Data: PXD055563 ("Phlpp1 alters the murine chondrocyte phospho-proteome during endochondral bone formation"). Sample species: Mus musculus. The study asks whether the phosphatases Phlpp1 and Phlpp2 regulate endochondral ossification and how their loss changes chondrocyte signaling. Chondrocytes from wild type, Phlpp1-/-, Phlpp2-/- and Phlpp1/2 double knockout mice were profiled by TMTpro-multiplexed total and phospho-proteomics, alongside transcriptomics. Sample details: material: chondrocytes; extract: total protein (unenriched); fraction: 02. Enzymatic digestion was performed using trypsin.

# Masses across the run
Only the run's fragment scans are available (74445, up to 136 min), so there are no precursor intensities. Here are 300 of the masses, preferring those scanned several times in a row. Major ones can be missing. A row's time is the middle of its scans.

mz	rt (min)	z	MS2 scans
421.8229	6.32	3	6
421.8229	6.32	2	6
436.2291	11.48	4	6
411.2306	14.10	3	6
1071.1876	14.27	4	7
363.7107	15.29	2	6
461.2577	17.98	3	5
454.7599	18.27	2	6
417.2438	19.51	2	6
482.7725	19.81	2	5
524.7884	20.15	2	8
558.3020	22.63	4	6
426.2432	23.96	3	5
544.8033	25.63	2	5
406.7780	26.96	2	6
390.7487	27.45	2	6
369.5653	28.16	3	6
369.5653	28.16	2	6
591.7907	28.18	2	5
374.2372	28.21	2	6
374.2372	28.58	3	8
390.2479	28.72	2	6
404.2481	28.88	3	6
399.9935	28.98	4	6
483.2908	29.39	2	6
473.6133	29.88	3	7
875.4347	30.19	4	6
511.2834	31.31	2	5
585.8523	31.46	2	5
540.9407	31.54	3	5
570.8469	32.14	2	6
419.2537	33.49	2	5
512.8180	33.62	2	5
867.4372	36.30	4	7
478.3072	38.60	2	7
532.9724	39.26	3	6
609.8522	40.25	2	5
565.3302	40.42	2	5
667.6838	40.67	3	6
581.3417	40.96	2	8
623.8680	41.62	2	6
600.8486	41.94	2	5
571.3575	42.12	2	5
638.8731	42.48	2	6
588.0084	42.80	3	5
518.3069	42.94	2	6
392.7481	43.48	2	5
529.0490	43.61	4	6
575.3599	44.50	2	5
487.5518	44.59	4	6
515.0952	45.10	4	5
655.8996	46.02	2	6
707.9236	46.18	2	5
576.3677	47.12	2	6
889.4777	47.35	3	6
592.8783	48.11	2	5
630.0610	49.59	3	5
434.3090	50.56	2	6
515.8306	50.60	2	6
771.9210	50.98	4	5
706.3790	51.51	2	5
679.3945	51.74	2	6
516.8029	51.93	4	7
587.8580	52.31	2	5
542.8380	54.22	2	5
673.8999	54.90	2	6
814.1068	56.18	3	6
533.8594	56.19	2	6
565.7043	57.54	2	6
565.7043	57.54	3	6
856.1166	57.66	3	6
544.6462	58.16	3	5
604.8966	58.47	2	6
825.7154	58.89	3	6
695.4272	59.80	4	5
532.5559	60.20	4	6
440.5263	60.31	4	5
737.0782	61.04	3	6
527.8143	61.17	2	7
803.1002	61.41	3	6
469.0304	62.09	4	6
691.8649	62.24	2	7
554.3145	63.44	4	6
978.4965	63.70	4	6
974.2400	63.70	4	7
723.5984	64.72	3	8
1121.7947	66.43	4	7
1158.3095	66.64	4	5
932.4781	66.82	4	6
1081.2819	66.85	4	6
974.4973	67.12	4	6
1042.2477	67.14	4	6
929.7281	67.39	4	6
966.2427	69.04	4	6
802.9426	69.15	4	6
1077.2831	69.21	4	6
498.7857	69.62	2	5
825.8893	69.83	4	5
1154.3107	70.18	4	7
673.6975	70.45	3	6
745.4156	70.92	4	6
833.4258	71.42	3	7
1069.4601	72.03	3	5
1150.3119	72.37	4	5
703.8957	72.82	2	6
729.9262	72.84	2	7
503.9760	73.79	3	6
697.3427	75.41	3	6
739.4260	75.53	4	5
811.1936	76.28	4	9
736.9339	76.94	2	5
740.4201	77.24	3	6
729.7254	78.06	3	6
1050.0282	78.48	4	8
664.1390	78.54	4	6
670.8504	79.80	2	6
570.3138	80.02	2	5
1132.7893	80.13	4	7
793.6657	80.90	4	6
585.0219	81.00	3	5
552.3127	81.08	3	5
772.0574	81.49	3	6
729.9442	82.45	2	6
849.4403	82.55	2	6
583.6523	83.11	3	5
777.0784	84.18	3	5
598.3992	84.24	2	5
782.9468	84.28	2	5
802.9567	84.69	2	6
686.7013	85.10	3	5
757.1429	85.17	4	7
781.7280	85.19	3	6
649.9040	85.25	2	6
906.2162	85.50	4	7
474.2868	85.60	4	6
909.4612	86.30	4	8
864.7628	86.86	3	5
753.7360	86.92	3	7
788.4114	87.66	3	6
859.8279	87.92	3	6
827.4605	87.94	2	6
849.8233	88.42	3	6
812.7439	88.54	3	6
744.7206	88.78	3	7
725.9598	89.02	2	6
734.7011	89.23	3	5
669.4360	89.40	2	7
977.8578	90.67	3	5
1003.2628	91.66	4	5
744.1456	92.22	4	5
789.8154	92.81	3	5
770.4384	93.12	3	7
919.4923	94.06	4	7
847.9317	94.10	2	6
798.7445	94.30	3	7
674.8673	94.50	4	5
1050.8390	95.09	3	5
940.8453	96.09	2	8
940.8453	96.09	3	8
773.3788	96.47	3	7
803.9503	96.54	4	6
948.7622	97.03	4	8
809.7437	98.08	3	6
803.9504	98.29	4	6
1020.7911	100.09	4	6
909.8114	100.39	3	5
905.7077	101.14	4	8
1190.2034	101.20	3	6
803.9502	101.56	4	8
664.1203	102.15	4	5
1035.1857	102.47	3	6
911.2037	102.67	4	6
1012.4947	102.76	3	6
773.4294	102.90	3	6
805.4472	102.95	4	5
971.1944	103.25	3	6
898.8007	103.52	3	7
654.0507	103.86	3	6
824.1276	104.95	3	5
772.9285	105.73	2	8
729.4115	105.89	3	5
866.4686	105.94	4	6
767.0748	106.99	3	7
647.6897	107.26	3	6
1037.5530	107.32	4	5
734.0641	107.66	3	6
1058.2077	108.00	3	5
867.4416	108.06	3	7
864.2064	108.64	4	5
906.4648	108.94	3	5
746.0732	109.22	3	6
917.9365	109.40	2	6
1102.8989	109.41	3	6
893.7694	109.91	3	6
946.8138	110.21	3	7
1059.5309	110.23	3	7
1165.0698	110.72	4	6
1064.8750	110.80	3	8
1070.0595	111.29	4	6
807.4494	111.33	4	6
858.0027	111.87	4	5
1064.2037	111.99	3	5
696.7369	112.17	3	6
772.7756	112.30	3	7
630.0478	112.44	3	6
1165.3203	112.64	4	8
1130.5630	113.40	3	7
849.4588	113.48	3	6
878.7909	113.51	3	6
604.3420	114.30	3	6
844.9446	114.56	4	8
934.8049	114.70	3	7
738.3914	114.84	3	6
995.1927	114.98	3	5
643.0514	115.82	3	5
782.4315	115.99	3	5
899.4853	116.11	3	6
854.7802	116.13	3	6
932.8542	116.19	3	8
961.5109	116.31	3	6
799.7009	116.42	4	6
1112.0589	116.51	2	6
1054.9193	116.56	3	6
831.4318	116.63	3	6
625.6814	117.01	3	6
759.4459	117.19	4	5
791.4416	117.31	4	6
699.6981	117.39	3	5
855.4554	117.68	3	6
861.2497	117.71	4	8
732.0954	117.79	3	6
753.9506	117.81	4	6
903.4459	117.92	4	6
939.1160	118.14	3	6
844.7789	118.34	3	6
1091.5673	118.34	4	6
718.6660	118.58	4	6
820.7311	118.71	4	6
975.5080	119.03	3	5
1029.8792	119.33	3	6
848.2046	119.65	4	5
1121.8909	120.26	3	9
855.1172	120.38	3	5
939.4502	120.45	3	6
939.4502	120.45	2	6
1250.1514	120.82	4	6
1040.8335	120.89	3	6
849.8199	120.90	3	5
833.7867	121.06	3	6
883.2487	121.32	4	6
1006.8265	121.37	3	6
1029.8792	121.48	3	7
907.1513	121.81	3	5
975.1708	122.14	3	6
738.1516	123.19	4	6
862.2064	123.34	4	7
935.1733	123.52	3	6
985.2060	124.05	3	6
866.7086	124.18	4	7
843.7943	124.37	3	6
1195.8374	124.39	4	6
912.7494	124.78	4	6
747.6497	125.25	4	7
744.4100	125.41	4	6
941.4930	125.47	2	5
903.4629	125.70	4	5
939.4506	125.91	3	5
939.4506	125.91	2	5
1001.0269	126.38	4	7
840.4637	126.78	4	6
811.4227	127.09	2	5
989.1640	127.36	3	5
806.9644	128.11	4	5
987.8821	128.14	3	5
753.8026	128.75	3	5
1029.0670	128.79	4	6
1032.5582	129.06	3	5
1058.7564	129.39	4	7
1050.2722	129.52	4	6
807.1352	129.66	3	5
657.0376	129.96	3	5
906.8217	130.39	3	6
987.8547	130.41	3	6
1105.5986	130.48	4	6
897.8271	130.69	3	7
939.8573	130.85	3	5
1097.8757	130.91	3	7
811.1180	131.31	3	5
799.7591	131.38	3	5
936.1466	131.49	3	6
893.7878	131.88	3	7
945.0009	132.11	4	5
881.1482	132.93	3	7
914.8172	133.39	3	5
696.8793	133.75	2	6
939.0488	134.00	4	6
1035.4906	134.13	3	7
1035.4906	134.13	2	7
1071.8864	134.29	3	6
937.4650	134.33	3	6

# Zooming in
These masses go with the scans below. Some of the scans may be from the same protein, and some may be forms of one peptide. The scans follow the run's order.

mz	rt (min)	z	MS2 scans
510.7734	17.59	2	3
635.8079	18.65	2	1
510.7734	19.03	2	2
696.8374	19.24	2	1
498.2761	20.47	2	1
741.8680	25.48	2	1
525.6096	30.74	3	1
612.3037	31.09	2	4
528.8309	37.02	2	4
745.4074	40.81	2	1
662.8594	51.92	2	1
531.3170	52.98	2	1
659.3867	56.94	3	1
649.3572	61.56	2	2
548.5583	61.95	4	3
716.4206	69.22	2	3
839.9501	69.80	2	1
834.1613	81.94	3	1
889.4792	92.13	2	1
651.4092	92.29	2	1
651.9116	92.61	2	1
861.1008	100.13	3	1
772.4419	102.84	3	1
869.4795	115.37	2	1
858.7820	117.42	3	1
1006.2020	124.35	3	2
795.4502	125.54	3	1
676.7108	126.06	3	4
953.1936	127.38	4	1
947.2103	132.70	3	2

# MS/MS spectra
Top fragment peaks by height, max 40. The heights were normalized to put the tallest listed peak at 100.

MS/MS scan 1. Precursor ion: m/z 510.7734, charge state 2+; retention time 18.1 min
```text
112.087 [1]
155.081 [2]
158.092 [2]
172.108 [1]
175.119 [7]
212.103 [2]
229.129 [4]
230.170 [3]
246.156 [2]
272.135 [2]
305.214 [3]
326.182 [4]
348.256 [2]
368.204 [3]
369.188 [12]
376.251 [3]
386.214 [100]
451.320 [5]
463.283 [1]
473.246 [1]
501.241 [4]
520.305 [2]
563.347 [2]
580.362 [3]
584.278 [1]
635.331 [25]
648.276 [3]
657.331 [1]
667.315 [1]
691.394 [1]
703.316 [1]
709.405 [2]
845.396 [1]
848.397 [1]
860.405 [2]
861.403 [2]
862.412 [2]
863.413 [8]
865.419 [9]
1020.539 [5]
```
Best match: [TMTpro]-ASGDPGGR
Probability correct: 0.99
From: tRNA (guanine(26)-N(2))-dimethyltransferase (Trmt1, Q3TX08)
Ions assigned: 112.09: imm. R-17, 155.08: int PG, 158.09: y(1)-17, 175.12: y(1), 212.10: int PGG, 272.14: y(3)-17, 305.21: cleaved tag, 348.26: a(1), 368.20: y(4)-18, 369.19: y(4)-17, 376.25: b(1), 386.21: y(4), 463.28: b(2), 501.24: y(5), 520.31: b(3), 635.33: b(4), 1020.54: precursor

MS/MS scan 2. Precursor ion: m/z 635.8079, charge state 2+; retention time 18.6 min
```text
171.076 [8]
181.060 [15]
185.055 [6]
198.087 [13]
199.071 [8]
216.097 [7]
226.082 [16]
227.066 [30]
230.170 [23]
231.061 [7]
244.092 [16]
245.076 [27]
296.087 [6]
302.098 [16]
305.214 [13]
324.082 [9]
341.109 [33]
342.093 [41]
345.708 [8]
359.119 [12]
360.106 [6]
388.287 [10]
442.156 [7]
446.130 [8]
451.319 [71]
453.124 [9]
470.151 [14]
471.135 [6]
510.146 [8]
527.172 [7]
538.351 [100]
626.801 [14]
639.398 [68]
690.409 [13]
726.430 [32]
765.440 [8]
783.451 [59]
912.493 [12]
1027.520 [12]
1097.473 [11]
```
Best match: QDDEGSTSK[TMTpro]
Probability correct: 0.99
From: X-ray repair cross-complementing protein 6 (Xrcc6, P23475)
Ions assigned: 216.10: a(2), 226.08: b(2)-18, 227.07: b(2)-17, 231.06: int DD, 244.09: b(2), 245.08: int DE, 302.10: int DEG, 305.21: cleaved tag, 341.11: b(3)-18, 342.09: b(3)-17, 359.12: b(3), 360.11: int DDE, 451.32: y(1), 470.15: b(4)-18, 471.14: b(4)-17, 527.17: b(5)-18, 538.35: y(2), 626.80: precursor-18^2+, 639.40: y(3), 726.43: y(4), 765.44: y(5)-18, 783.45: y(5), 912.49: y(6), 1027.52: y(7)

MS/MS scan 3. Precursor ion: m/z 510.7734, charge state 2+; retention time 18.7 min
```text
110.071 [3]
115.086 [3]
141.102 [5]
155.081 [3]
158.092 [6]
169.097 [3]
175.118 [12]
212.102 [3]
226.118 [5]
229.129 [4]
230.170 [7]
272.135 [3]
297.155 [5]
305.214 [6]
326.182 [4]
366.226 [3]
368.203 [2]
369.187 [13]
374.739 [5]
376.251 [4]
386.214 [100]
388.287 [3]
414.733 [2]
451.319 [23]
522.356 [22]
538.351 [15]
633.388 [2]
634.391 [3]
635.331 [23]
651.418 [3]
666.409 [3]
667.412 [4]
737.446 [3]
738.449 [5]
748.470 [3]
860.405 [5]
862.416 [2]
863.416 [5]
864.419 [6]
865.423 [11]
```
Same precursor as scan 1. The peaks in common include scan 1's b(1), b(4), y(1) and y(4).
Best match: [TMTpro]-ASGDPGGR
Probability correct: 0.90
From: tRNA (guanine(26)-N(2))-dimethyltransferase (Trmt1, Q3TX08)
Ions assigned: 155.08: int PG, 158.09: y(1)-17, 175.12: y(1), 212.10: int PGG, 272.14: y(3)-17, 305.21: cleaved tag, 368.20: y(4)-18, 369.19: y(4)-17, 376.25: b(1), 386.21: y(4), 635.33: b(4)

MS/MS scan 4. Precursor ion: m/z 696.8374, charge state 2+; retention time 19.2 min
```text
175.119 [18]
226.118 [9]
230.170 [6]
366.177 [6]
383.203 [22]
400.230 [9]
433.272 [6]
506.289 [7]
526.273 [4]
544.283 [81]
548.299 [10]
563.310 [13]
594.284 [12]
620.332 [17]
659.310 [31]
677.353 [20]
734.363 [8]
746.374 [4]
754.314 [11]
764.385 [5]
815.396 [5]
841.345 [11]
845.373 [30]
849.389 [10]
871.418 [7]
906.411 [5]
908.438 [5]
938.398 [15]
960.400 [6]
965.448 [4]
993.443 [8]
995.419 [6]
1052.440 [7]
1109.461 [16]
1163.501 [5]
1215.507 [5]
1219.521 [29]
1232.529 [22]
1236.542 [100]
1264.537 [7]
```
Best match: [TMTpro]-QDADDGSPQR
Probability correct: 0.99
From: Coiled-coil domain-containing protein 86 (Ccdc86, Q9JJ89)
Ions assigned: 175.12: y(1), 226.12: int PQ, 383.20: y(3)-17, 400.23: y(3), 433.27: b(1), 526.27: y(5)-18, 544.28: y(5), 548.30: b(2), 659.31: y(6), 734.36: b(4), 845.37: y(8), 849.39: b(5), 906.41: b(6), 960.40: y(9), 965.45: a(7), 993.44: b(7)
Likely co-fragmented peptide: [TMTpro]-SGGGGGSSGAGGGPSC[Carbamidomethyl]GTSSSR, 3+, precursor 696.65. Ions: 506.29: b(3), 563.31: b(4), 594.28: y(6), 620.33: b(5), 677.35: b(6), 754.31: y(7), 764.39: b(7), 841.35: y(8), 908.44: b(9), 938.40: y(9), 995.42: y(10), 1052.44: y(11), 1109.46: y(12)

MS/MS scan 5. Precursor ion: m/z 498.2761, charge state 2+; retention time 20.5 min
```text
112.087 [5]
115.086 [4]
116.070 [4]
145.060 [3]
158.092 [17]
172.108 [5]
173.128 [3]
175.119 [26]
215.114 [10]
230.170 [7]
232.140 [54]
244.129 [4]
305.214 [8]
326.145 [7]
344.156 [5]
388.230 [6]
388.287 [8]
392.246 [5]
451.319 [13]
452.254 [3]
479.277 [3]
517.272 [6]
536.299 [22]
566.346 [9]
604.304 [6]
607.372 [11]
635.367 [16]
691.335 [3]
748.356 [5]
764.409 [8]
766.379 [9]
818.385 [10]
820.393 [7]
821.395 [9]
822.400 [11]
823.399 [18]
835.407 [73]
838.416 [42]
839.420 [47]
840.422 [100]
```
Best match: [TMTpro]-SSGVEGR
Probability correct: 0.99
From: Hexokinase-2 (Hk2, O08528)
Ions assigned: 112.09: imm. R-17, 158.09: y(1)-17, 175.12: y(1), 215.11: y(2)-17, 232.14: y(2), 244.13: int SGV, 305.21: cleaved tag, 344.16: y(3)-17, 392.25: b(1), 479.28: b(2), 517.27: y(5), 536.30: b(3), 604.30: y(6), 607.37: a(4), 635.37: b(4), 764.41: b(5)

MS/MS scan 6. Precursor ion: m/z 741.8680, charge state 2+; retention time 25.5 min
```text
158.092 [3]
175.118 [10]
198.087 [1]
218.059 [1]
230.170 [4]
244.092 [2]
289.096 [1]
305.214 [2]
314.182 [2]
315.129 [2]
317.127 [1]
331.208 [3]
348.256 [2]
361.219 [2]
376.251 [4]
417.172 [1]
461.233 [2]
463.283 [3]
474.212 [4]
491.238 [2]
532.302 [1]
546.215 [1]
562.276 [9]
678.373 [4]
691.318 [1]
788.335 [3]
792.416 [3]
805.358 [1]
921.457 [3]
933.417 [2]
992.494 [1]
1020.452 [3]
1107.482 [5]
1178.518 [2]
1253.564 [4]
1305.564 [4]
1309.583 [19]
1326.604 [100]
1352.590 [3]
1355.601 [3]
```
Best match: [TMTpro]-ASSQNEAC[Carbamidomethyl]GVR
Probability correct: 0.99
From: KN motif and ankyrin repeat domains 1 (Kank1, E9Q238)
Ions assigned: 158.09: y(1)-17, 175.12: y(1), 289.10: int AC[Carbamidomethyl]G, 305.21: cleaved tag, 314.18: y(3)-17, 315.13: int NEA, 317.13: int C[Carbamidomethyl]GV, 331.21: y(3), 348.26: a(1), 376.25: b(1), 417.17: int SSQN, 463.28: b(2), 474.21: y(4)-17, 491.24: y(4), 532.30: b(3)-18, 562.28: y(5), 678.37: b(4), 691.32: y(6), 788.34: y(7)-17, 792.42: b(5), 805.36: y(7), 921.46: b(6), 933.42: y(8), 992.49: b(7), 1020.45: y(9), 1107.48: y(10)

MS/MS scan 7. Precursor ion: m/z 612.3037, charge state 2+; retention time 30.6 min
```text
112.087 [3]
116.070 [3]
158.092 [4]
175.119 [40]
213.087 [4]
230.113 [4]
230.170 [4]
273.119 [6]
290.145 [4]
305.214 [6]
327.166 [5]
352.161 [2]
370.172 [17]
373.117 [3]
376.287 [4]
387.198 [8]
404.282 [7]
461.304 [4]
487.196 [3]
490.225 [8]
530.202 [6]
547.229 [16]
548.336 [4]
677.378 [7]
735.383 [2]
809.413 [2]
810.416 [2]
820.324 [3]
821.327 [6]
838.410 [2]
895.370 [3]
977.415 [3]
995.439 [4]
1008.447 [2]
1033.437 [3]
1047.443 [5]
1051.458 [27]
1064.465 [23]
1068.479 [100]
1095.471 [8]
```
Best match: [TMTpro]-VGSEC[Carbamidomethyl]PDR
Probability correct: 0.99
From: Polyadenylate-binding protein (Pabpc4, Q6PHQ9)
Ions assigned: 112.09: imm. R-17, 158.09: y(1)-17, 175.12: y(1), 273.12: y(2)-17, 290.15: y(2), 305.21: cleaved tag, 370.17: y(3)-17, 373.12: int C[Carbamidomethyl]PD, 376.29: a(1), 387.20: y(3), 404.28: b(1), 461.30: b(2), 530.20: y(4)-17, 547.23: y(4), 548.34: b(3), 677.38: b(4), 820.32: y(7)

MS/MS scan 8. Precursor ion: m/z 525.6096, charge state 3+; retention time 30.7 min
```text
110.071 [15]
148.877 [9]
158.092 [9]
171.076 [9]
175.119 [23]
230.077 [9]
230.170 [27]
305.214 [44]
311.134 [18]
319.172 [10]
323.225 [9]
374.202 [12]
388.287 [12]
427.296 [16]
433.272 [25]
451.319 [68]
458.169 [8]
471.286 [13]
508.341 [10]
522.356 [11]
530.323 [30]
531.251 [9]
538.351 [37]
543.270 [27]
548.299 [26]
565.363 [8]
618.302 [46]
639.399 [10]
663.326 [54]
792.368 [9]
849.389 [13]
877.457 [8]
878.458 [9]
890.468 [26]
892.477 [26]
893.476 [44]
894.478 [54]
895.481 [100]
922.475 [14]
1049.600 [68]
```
Compared with scan 2, this peptide measures about 304.21 Da heavier. The peaks in common include that scan's y(1), y(2) and y(3). Moved by the same mass: that scan's b(2) to 548.30, b(3) to 663.33.
Best match: [TMTpro]-QDDEGSTSK[TMTpro]
Probability correct: 0.99
From: X-ray repair cross-complementing protein 6 (Xrcc6, P23475)
Ions assigned: 305.21: cleaved tag, 433.27: b(1), 451.32: y(1), 538.35: y(2), 548.30: b(2), 639.40: y(3), 663.33: b(3), 792.37: b(4), 849.39: b(5), 894.48: y(6)-18

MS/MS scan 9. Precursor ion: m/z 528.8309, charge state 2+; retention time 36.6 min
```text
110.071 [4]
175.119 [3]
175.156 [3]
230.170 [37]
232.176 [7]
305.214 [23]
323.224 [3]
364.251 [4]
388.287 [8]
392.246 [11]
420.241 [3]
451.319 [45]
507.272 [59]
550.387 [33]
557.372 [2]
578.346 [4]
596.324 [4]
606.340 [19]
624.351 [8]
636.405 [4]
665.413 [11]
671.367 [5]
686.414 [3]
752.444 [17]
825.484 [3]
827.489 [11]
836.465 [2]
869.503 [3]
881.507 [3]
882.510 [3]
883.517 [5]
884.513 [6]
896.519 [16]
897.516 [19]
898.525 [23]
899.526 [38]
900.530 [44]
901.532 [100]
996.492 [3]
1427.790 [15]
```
Best match: no peptide assigned

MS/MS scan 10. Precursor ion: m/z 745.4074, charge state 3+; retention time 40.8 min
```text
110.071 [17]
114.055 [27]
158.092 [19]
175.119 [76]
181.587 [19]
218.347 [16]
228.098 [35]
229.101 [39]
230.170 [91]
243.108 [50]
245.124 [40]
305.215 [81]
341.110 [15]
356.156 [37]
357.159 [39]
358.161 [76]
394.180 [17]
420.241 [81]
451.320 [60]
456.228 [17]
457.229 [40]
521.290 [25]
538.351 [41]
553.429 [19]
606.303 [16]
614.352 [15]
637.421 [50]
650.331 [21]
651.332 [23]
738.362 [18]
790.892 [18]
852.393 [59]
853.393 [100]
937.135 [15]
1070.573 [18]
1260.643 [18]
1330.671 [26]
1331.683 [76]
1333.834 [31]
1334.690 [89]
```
Best match: not identified

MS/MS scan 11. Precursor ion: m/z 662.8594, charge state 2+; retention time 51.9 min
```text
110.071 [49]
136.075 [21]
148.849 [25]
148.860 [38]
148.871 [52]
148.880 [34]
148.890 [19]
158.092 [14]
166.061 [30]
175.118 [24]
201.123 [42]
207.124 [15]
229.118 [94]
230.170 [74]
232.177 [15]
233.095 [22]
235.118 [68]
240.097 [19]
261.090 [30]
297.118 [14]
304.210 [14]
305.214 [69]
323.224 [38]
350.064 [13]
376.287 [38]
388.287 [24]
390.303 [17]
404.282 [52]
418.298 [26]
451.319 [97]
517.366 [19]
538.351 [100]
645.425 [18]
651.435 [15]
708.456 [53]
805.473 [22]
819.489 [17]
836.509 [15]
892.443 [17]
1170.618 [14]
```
Best match: VEMEQGLSK[TMTpro]
Probability correct: 0.99
From: Hexokinase-2 (Hk2, O08528)
Ions assigned: 201.12: a(2), 229.12: b(2), 305.21: cleaved tag, 451.32: y(1), 538.35: y(2), 651.44: y(3), 708.46: y(4), 819.49: y(5)-17, 836.51: y(5)

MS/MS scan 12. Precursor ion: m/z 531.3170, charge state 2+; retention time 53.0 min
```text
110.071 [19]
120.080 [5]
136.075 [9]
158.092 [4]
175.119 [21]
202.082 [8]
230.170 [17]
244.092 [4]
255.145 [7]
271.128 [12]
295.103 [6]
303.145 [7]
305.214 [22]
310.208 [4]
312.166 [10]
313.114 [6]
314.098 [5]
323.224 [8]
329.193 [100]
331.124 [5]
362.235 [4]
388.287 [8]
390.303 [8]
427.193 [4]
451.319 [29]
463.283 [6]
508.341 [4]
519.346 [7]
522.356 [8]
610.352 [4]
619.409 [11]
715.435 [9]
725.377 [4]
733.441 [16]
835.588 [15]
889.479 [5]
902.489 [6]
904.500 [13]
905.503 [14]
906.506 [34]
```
Best match: [TMTpro]-ITVDGPR
Probability correct: 0.35
Could also be: [TMTpro]-LTVDGPR [0.35]
The sequence fits with Ile and with Leu.
From: KAT8 regulatory NSL complex subunit 3 (Kansl3, A2RSY1) (or a close relative), if the peptide is right
Ions assigned, taking the likeliest candidate: 158.09: y(1)-17, 175.12: y(1), 255.15: y(2)-17, 305.21: cleaved tag, 312.17: y(3)-17, 329.19: y(3), 390.30: a(1), 427.19: y(4)-17, 519.35: b(2), 715.44: b(4)-18, 733.44: b(4)

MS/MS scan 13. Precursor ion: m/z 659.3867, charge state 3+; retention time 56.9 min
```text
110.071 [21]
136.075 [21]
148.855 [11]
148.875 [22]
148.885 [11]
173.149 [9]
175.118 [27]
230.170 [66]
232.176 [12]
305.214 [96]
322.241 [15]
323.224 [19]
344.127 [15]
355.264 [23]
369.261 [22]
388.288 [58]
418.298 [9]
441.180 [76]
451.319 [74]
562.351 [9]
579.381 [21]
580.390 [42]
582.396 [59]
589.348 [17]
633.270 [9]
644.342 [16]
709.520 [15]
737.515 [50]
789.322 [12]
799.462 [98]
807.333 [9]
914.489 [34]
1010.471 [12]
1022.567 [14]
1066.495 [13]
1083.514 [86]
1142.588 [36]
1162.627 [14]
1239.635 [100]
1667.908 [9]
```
Best match: [TMTpro]-K[TMTpro]PPMN[Deamidated]GYQK[TMTpro]
Probability correct: 0.99
From: Nucleolar transcription factor 1 (Ubtf, P25976)
Ions assigned: 136.08: imm. Y, 305.21: cleaved tag, 344.13: int PMN[Deamidated], 369.26: b(1)^2+, 441.18: int PPMN[Deamidated], 451.32: y(1), 562.35: y(2)-17, 579.38: y(2), 589.35: b(5)^2+, 709.52: a(1), 737.52: b(1), 799.46: y(4), 914.49: y(5), 1142.59: y(7), 1239.64: y(8)

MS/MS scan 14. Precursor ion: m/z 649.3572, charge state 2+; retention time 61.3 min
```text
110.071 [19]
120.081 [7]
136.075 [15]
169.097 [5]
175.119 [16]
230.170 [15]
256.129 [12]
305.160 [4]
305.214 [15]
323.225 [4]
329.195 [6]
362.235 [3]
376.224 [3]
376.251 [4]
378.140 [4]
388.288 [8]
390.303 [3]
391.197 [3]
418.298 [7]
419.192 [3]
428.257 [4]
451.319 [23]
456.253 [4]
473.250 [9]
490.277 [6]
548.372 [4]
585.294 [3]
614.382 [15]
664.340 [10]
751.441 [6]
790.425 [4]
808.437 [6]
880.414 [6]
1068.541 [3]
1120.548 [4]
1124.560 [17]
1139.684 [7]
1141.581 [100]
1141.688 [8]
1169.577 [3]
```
Best match: [TMTpro]-LSESSPAFR
Probability correct: 0.99
From: tRNA (guanine(26)-N(2))-dimethyltransferase (Trmt1, Q3TX08)
Ions assigned: 120.08: imm. F, 175.12: y(1), 305.16: y(2)-17, 305.21: cleaved tag, 390.30: a(1), 418.30: b(1), 473.25: y(4)-17, 490.28: y(4), 664.34: y(6), 790.43: b(5)-18, 808.44: b(5), 880.41: y(8)

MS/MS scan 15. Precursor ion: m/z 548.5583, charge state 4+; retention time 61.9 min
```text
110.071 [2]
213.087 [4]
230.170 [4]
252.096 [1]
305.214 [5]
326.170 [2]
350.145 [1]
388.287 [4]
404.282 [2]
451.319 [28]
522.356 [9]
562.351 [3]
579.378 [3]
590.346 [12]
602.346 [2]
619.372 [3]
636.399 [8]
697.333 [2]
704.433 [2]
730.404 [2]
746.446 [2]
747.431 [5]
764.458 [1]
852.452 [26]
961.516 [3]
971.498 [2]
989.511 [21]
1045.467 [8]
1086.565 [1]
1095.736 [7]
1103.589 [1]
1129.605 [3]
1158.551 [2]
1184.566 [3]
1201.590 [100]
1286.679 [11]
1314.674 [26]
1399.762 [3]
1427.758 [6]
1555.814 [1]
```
Best match: [TMTpro]-FREDHPDLIQNAK[TMTpro]
Probability correct: 0.99
From: Nucleolar transcription factor 1 (Ubtf, P25976)
Ions assigned: 110.07: imm. H, 213.09: int PD, 305.21: cleaved tag, 326.17: int PDL, 350.15: int DHP, 451.32: y(1), 522.36: y(2), 619.37: y(3)-17, 636.40: y(3), 746.45: y(4)-18, 747.43: y(4)-17, 764.46: y(4), 852.45: b(4), 961.52: a(5), 971.50: b(5)-18, 989.51: b(5), 1086.57: b(6), 1184.57: b(7)-17, 1201.59: b(7), 1286.68: a(8), 1314.67: b(8), 1399.76: a(9), 1427.76: b(9), 1555.81: b(10)

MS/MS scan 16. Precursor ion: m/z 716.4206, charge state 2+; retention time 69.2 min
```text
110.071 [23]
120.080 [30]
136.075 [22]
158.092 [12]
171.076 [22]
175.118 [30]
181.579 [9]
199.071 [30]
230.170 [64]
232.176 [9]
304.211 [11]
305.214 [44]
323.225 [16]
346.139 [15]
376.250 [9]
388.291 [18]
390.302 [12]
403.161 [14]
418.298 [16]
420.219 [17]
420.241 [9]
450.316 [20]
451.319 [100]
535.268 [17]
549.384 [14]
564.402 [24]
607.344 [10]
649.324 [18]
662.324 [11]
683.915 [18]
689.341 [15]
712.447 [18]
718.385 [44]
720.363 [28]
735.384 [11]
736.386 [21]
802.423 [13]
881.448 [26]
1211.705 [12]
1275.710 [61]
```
Best match: not identified

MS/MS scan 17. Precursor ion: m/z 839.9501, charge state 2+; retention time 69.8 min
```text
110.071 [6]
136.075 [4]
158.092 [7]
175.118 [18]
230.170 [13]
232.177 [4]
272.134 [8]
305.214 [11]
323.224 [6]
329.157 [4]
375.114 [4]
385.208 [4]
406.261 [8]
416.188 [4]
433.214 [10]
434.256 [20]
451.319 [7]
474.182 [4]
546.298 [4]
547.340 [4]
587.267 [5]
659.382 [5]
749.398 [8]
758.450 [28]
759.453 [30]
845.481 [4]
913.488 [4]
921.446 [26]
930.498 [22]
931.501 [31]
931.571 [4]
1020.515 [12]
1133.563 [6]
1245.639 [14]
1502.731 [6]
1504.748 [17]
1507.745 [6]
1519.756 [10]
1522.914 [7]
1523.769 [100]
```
Best match: [TMTpro]-EISDGDVIISGNR
Probability correct: 0.99
From: Epidermal growth factor receptor (Egfr, Q01279)
Ions assigned: 158.09: y(1)-17, 175.12: y(1), 272.13: y(2)-17, 305.21: cleaved tag, 329.16: y(3)-17, 375.11: int SDGD, 385.21: int GDVI, 406.26: a(1), 416.19: y(4)-17, 433.21: y(4), 434.26: b(1), 546.30: y(5), 547.34: b(2), 659.38: y(6), 749.40: b(4), 758.45: y(7), 921.45: b(6), 930.50: y(9), 1020.52: b(7), 1245.64: y(12)

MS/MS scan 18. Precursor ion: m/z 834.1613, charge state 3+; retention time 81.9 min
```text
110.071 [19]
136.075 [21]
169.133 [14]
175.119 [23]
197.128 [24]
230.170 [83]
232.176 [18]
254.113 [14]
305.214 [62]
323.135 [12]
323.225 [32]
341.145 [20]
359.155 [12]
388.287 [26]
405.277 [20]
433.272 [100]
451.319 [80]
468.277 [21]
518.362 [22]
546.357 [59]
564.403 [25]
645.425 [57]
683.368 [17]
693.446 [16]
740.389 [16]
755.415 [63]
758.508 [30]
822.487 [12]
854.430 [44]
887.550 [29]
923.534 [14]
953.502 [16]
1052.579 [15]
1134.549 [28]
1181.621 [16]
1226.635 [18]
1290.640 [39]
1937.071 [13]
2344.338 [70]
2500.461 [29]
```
Best match: [TMTpro]-QIVLEK[TMTpro]EETEELK[TMTpro]
Probability correct: 0.99
From: X-ray repair cross-complementing protein 6 (Xrcc6, P23475)
Ions assigned: 305.21: cleaved tag, 405.28: a(1), 433.27: b(1), 451.32: y(1), 518.36: a(2), 546.36: b(2), 564.40: y(2), 645.43: b(3), 693.45: y(3), 758.51: b(4), 822.49: y(4), 887.55: b(5), 923.53: y(5), 1052.58: y(6), 1181.62: y(7), 1937.07: b(11), 2500.46: precursor

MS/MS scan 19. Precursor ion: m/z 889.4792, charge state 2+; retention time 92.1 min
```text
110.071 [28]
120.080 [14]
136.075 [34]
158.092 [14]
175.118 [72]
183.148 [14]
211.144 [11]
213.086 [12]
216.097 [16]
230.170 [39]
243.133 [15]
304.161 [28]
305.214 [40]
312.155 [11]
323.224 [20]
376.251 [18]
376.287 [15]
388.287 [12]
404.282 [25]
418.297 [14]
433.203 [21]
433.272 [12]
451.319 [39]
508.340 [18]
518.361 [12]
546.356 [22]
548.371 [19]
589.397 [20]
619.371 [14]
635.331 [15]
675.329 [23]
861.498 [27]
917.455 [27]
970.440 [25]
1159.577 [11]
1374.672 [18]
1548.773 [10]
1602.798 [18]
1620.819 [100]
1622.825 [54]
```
Best match: [TMTpro]-VSQLEIELEEER
Probability correct: 0.99
From: Cingulin-like protein 1 (Cgnl1, Q6AW69)
Ions assigned: 158.09: y(1)-17, 175.12: y(1), 304.16: y(2), 305.21: cleaved tag, 376.29: a(1), 404.28: b(1), 433.20: y(3), 619.37: b(3), 675.33: y(5), 861.50: b(5), 917.46: y(7), 1159.58: y(9), 1374.67: y(11)

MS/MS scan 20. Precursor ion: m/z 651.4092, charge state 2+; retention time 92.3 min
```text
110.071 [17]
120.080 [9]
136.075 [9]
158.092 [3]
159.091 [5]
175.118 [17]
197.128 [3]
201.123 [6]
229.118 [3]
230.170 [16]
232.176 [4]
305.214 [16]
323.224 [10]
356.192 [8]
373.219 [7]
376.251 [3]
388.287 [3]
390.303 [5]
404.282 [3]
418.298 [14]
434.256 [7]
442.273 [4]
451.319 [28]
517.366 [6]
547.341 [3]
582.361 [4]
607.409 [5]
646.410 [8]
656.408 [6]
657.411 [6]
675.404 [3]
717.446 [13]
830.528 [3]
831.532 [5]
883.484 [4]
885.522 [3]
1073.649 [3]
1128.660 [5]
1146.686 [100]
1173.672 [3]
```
Best match: [TMTpro]-LVEALVPTR
Probability correct: 0.99
From: KN motif and ankyrin repeat domains 1 (Kank1, E9Q238)
Ions assigned: 158.09: y(1)-17, 175.12: y(1), 305.21: cleaved tag, 356.19: y(3)-17, 373.22: y(3), 390.30: a(1), 418.30: b(1), 517.37: b(2), 646.41: b(3), 656.41: y(6), 717.45: b(4), 830.53: b(5)

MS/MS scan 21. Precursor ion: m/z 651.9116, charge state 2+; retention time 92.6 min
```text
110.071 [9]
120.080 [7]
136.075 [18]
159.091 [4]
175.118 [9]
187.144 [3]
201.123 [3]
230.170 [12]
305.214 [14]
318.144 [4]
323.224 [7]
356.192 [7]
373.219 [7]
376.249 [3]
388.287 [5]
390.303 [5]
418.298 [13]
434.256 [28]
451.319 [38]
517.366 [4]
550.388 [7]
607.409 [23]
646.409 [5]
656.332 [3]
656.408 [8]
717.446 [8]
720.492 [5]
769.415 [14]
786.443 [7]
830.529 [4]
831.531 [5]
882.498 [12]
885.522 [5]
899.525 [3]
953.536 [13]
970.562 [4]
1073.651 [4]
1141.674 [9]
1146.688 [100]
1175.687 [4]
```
Best match: [TMTpro]-LVEALVPTR at M+1
Probability correct: 0.99
From: KN motif and ankyrin repeat domains 1 (Kank1, E9Q238)
Ions assigned: 175.12: y(1), 305.21: cleaved tag, 356.19: y(3)-17, 373.22: y(3), 390.30: a(1), 418.30: b(1), 517.37: b(2), 646.41: b(3), 656.41: y(6), 717.45: b(4), 830.53: b(5), 831.53: b(5) 13C

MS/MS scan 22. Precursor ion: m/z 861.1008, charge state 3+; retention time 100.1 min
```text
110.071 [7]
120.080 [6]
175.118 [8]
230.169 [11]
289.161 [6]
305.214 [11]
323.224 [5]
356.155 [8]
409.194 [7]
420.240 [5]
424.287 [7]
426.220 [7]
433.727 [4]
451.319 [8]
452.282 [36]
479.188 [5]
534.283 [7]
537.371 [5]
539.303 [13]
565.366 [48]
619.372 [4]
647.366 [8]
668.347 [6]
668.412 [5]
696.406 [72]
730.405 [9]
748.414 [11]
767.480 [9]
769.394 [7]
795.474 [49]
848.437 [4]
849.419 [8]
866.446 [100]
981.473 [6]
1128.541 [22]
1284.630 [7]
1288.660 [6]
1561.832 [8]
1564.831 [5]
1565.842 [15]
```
Best match: [TMTpro]-FIMVPSGNM[Oxidation]GVFDPTEIHNR
Probability correct: 0.99
From: Protein cornichon homolog 4 (Cnih4, Q9CX13)
Ions assigned: 110.07: imm. H, 120.08: imm. F, 175.12: y(1), 289.16: y(2), 305.21: cleaved tag, 356.16: int PSGN, 409.19: y(3)-17, 424.29: a(1), 426.22: y(3), 433.73: y(7)^2+, 452.28: b(1), 537.37: a(2), 539.30: y(4), 565.37: b(2), 668.35: y(5), 668.41: a(3), 696.41: b(3), 767.48: a(4), 769.39: y(6), 795.47: b(4), 848.44: y(7)-18, 849.42: y(7)-17, 866.45: y(7), 981.47: y(8), 1128.54: y(9), 1284.63: y(11)

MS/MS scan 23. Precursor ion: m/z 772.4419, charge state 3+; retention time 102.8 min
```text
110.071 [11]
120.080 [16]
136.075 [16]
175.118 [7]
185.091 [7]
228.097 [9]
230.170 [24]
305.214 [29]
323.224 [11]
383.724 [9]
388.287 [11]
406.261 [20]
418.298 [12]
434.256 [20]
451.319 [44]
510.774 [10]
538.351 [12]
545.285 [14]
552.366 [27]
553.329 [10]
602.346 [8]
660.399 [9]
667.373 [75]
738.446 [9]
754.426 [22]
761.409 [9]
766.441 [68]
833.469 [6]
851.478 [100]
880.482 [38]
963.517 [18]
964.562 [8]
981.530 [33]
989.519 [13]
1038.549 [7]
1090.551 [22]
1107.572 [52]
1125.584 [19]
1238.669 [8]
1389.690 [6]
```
Best match: [TMTpro]-TFNVNTGSLLLPSDTK[TMTpro]
Probability correct: 0.99
From: X-ray repair cross-complementing protein 6 (Xrcc6, P23475)
Ions assigned: 120.08: imm. F, 185.09: int PS, 305.21: cleaved tag, 406.26: b(1), 451.32: y(1), 552.37: y(2), 553.33: b(2), 667.37: b(3), 738.45: a(4), 754.43: y(4), 766.44: b(4), 833.47: y(5)-18, 851.48: y(5), 880.48: b(5), 963.52: b(6)-18, 964.56: y(6), 981.53: b(6), 1038.55: b(7), 1107.57: b(8)-18, 1125.58: b(8), 1238.67: b(9)

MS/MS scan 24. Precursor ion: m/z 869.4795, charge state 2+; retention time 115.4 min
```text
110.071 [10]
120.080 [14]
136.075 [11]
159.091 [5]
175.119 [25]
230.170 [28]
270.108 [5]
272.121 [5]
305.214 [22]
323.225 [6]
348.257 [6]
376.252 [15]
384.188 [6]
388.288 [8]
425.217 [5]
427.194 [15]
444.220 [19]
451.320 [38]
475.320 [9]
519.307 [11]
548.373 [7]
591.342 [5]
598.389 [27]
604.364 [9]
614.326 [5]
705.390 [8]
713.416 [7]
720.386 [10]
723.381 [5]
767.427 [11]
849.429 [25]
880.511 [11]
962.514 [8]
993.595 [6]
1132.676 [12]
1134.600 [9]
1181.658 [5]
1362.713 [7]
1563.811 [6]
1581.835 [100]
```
Best match: [TMTpro]-AVEYLLMGIPGDR
Probability correct: 0.99
From: UV excision repair protein RAD23 homolog B (Rad23b, P54728)
Ions assigned: 136.08: imm. Y, 175.12: y(1), 270.11: int PGD, 305.21: cleaved tag, 348.26: a(1), 376.25: b(1), 427.19: y(4)-17, 444.22: y(4), 475.32: b(2), 604.36: b(3), 614.33: y(6), 767.43: b(4), 880.51: b(5), 993.60: b(6), 1134.60: y(10), 1181.66: b(8), 1362.71: y(12)

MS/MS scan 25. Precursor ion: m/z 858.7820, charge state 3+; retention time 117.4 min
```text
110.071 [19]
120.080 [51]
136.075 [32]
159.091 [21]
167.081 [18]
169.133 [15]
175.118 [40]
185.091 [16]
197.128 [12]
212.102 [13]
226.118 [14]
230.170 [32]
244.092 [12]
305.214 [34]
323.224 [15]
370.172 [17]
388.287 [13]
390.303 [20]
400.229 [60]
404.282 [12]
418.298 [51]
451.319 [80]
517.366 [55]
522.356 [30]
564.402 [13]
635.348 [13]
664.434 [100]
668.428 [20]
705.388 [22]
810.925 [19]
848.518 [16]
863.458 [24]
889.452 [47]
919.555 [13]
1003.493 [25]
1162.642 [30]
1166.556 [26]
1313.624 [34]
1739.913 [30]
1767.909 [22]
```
Best match: [TMTpro]-IVFPSANEVFYNPVQEFNR
Probability correct: 0.99
From: tRNA (guanine(26)-N(2))-dimethyltransferase (Trmt1, Q3TX08)
Ions assigned: 120.08: imm. F, 136.08: imm. Y, 167.08: int PS-18, 169.13: int PV-28, 175.12: y(1), 185.09: int PS, 197.13: int PV, 212.10: int NP, 244.09: int NE, 305.21: cleaved tag, 370.17: int PSAN, 390.30: a(1), 418.30: b(1), 517.37: b(2), 664.43: b(3), 848.52: b(5), 889.45: y(7), 919.56: b(6), 1003.49: y(8), 1162.64: b(8), 1166.56: y(9), 1313.62: y(10)

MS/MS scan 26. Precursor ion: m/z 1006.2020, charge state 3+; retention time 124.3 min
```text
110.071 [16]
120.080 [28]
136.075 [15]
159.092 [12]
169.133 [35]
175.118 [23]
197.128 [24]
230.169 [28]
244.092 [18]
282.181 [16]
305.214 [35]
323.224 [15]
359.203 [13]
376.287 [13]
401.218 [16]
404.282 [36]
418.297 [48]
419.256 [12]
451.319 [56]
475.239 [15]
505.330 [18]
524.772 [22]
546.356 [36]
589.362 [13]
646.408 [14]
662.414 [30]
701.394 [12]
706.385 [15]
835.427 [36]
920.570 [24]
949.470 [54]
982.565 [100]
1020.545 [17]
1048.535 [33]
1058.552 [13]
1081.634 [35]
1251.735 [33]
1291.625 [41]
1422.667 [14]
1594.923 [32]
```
Best match: [TMTpro]-LQC[Carbamidomethyl]ENVQDMPVFGIVPAIIQTPSR
Probability correct: 0.99
From: Disintegrin and metalloproteinase domain-containing protein 9 (Adam9, Q61072)
Ions assigned: 120.08: imm. F, 169.13: int PV-28, 175.12: y(1), 197.13: int PV, 244.09: int EN, 282.18: int PAI, 305.21: cleaved tag, 359.20: y(3), 401.22: int PVFG, 418.30: b(1), 475.24: int MPVF, 546.36: b(2), 701.39: y(6), 706.39: b(3), 835.43: b(4), 949.47: b(5), 982.57: y(9), 1020.55: a(6), 1048.54: b(6), 1081.63: y(10), 1251.74: y(12), 1291.63: b(8), 1422.67: b(9), 1594.92: y(15)

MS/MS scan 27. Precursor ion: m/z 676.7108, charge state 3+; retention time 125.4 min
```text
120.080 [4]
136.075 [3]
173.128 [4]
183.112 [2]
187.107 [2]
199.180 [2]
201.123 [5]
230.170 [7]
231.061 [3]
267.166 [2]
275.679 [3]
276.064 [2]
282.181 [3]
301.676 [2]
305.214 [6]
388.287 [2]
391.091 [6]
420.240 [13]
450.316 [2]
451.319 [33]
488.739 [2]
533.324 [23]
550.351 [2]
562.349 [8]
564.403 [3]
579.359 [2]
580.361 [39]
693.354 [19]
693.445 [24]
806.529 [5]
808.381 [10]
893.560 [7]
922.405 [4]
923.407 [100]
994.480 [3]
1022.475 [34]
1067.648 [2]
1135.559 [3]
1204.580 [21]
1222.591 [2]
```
Best match: none found

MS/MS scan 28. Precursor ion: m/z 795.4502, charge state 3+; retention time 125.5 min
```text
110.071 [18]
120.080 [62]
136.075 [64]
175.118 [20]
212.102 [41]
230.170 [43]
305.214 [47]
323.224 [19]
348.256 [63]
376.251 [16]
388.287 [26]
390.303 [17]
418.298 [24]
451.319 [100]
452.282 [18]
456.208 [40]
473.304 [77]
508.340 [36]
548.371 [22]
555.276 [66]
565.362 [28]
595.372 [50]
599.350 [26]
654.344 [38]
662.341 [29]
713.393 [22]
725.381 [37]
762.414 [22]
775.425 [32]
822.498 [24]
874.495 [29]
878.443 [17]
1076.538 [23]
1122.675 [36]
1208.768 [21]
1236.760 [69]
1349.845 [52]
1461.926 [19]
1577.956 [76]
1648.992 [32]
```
Best match: [TMTpro]-C[Trioxidation]VVALATDPNILNLSGK[TMTpro]
Probability correct: 0.90
From: Dehydrogenase/reductase SDR family member 1 (Dhrs1, Q99L04)
Ions assigned: 305.21: cleaved tag, 451.32: y(1), 456.21: b(1), 508.34: y(2), 555.28: b(2), 595.37: y(3), 654.34: b(3), 725.38: b(4), 822.50: y(5)

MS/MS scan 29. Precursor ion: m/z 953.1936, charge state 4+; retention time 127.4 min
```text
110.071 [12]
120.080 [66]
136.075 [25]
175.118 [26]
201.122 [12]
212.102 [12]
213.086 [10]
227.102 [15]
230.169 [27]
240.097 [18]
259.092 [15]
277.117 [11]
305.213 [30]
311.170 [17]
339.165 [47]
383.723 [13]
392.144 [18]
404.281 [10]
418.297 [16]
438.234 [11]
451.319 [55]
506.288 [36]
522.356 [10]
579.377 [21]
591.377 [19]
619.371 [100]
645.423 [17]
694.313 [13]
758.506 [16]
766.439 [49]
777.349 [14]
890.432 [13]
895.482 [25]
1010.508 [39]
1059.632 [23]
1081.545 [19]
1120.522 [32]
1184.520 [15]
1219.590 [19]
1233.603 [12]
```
Best match: [TMTpro]-SNLFEDATSALVTGQSYENMVTEIM[Oxidation]SM[Oxidation]GYER
Probability correct: 0.30
Could also be: [TMTpro]-SNLFEDATSALVTGQSYENM[Oxidation]VTEIM[Oxidation]SMGYER [0.20]; [TMTpro]-SNLFEDATSALVTGQSYENM[Oxidation]VTEIMSM[Oxidation]GYER [0.10]
Same sequence; the site is what is uncertain.
From: UV excision repair protein RAD23 homolog B (Rad23b, P54728), if the peptide is right
Ions assigned, taking the likeliest candidate: 120.08: imm. F, 136.08: imm. Y, 175.12: y(1), 201.12: int VT, 277.12: int FE, 305.21: cleaved tag, 392.14: int FED, 506.29: b(2), 591.38: a(3), 619.37: b(3), 694.31: y(6)-64, 766.44: b(4), 895.48: b(5), 1010.51: b(6), 1081.55: b(7), 1184.52: y(10)-64

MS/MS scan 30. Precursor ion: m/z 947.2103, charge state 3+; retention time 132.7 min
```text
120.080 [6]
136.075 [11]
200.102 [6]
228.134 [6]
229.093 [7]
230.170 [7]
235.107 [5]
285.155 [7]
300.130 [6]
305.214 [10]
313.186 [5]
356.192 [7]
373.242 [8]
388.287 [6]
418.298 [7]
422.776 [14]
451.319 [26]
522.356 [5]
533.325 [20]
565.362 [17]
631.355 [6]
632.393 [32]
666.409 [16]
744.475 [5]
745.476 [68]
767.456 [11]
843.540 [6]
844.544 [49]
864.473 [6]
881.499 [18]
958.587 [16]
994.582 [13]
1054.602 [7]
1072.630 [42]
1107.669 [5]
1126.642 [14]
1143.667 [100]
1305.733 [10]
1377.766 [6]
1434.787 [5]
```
Best match: [TMTpro]-LDVLVNNAYAGVQAILNTTNK[TMTpro]
Probability correct: 0.99
From: Dehydrogenase/reductase SDR family member 1 (Dhrs1, Q99L04)
Ions assigned: 136.08: imm. Y, 200.10: int QA, 228.13: int VQ, 229.09: int NN, 235.11: int AY, 285.16: int GVQ, 300.13: int NNA, 305.21: cleaved tag, 313.19: int QAI, 356.19: int AGVQ, 418.30: b(1), 451.32: y(1), 533.33: b(2), 565.36: y(2), 632.39: b(3), 666.41: y(3), 745.48: b(4), 767.46: y(4), 844.54: b(5), 864.47: y(5)-17, 881.50: y(5), 958.59: b(6), 994.58: y(6), 1072.63: b(7), 1107.67: y(7), 1126.64: b(8)-17, 1143.67: b(8), 1377.77: b(10), 1434.79: b(11)

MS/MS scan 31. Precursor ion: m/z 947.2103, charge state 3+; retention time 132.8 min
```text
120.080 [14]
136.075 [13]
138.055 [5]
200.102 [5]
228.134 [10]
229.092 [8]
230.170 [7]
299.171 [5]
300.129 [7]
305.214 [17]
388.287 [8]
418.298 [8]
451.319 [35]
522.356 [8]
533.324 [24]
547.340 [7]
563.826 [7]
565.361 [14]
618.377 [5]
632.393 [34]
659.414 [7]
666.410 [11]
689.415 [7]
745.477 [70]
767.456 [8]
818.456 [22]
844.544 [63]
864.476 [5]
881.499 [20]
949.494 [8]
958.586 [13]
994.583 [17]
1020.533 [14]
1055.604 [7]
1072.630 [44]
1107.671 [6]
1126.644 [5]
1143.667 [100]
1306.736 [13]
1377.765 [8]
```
The same precursor as scan 30 and at about the same time. The peaks in common include scan 30's b(10), y(1), y(2), y(3), y(4), y(5), y(6) and y(7).
Best match: [TMTpro]-LDVLVNNAYAGVQAILNTTNK[TMTpro]
Probability correct: 0.99
From: Dehydrogenase/reductase SDR family member 1 (Dhrs1, Q99L04)
Ions assigned: 136.08: imm. Y, 200.10: int QA, 228.13: int VQ, 229.09: int NN, 299.17: int VQA, 300.13: int NNA, 305.21: cleaved tag, 418.30: b(1), 451.32: y(1), 533.32: b(2), 565.36: y(2), 632.39: b(3), 666.41: y(3), 745.48: b(4), 767.46: y(4), 844.54: b(5), 864.48: y(5)-17, 881.50: y(5), 958.59: b(6), 994.58: y(6), 1055.60: b(7)-17, 1072.63: b(7), 1107.67: y(7), 1126.64: b(8)-17, 1143.67: b(8), 1306.74: b(9), 1377.77: b(10)

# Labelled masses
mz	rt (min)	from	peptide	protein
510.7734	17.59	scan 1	[TMTpro]-ASGDPGGR	Trmt1
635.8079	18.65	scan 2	QDDEGSTSK[TMTpro]	Xrcc6
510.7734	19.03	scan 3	[TMTpro]-ASGDPGGR	Trmt1
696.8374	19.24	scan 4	[TMTpro]-QDADDGSPQR	Ccdc86
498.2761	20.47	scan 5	[TMTpro]-SSGVEGR	Hk2
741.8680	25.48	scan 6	[TMTpro]-ASSQNEAC[Carbamidomethyl]GVR	Kank1
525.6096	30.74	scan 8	[TMTpro]-QDDEGSTSK[TMTpro]	Xrcc6
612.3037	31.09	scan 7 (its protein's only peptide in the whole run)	[TMTpro]-VGSEC[Carbamidomethyl]PDR	Pabpc4 (rests on one peptide)
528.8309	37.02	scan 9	no label	-
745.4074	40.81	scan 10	no label	-
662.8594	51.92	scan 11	VEMEQGLSK[TMTpro]	Hk2
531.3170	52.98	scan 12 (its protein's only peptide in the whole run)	[TMTpro]-ITVDGPR (only a guess)	Kansl3 (or a close relative), if the peptide is right (rests on one peptide)
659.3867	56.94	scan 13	[TMTpro]-K[TMTpro]PPMN[Deamidated]GYQK[TMTpro]	Ubtf
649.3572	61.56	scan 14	[TMTpro]-LSESSPAFR	Trmt1
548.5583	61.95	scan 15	[TMTpro]-FREDHPDLIQNAK[TMTpro]	Ubtf
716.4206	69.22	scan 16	no label	-
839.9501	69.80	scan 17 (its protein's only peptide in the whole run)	[TMTpro]-EISDGDVIISGNR	Egfr (rests on one peptide)
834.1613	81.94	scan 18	[TMTpro]-QIVLEK[TMTpro]EETEELK[TMTpro]	Xrcc6
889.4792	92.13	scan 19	[TMTpro]-VSQLEIELEEER	Cgnl1
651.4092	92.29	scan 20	[TMTpro]-LVEALVPTR	Kank1
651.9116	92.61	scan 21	[TMTpro]-LVEALVPTR at M+1	Kank1
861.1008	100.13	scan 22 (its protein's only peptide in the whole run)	[TMTpro]-FIMVPSGNM[Oxidation]GVFDPTEIHNR	Cnih4 (rests on one peptide)
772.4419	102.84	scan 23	[TMTpro]-TFNVNTGSLLLPSDTK[TMTpro]	Xrcc6
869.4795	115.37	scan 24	[TMTpro]-AVEYLLMGIPGDR	Rad23b
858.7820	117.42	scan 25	[TMTpro]-IVFPSANEVFYNPVQEFNR	Trmt1
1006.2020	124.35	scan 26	[TMTpro]-LQC[Carbamidomethyl]ENVQDMPVFGIVPAIIQTPSR	Adam9
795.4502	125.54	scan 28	[TMTpro]-C[Trioxidation]VVALATDPNILNLSGK[TMTpro]	Dhrs1
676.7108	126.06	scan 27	no label	-
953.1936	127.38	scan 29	[TMTpro]-SNLFEDATSALVTGQSYENMVTEIM[Oxidation]SM[Oxidation]GYER (only a guess)	Rad23b, if the peptide is right
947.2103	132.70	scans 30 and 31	[TMTpro]-LDVLVNNAYAGVQAILNTTNK[TMTpro]	Dhrs1

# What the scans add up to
- Scans 1, 3, 14 and 25: 3 peptides of tRNA (guanine(26)-N(2))-dimethyltransferase (Trmt1, Q3TX08). These scans cover residues 65-83, 361-368 and 512-520 of its 663 residues.
- Scans 2, 8, 18 and 23: 3 peptides of X-ray repair cross-complementing protein 6 (Xrcc6, P23475). These scans cover residues 300-315, 324-336 and 543-551 of its 608 residues.
- Scans 5 and 11: 2 peptides of Hexokinase-2 (Hk2, O08528). These scans cover residues 177-183 and 493-501 of its 917 residues.
- Scans 6, 20 and 21: 2 peptides of KN motif and ankyrin repeat domains 1 (Kank1, E9Q238). These scans cover residues 310-320 and 520-528 of its 1360 residues.
- Scans 13 and 15: 2 peptides of Nucleolar transcription factor 1 (Ubtf, P25976). These scans cover residues 179-191 and 569-577 of its 765 residues.
- Scans 28, 30 and 31: 2 peptides of Dehydrogenase/reductase SDR family member 1 (Dhrs1, Q99L04). These scans cover residues 86-106 and 235-251 of its 313 residues.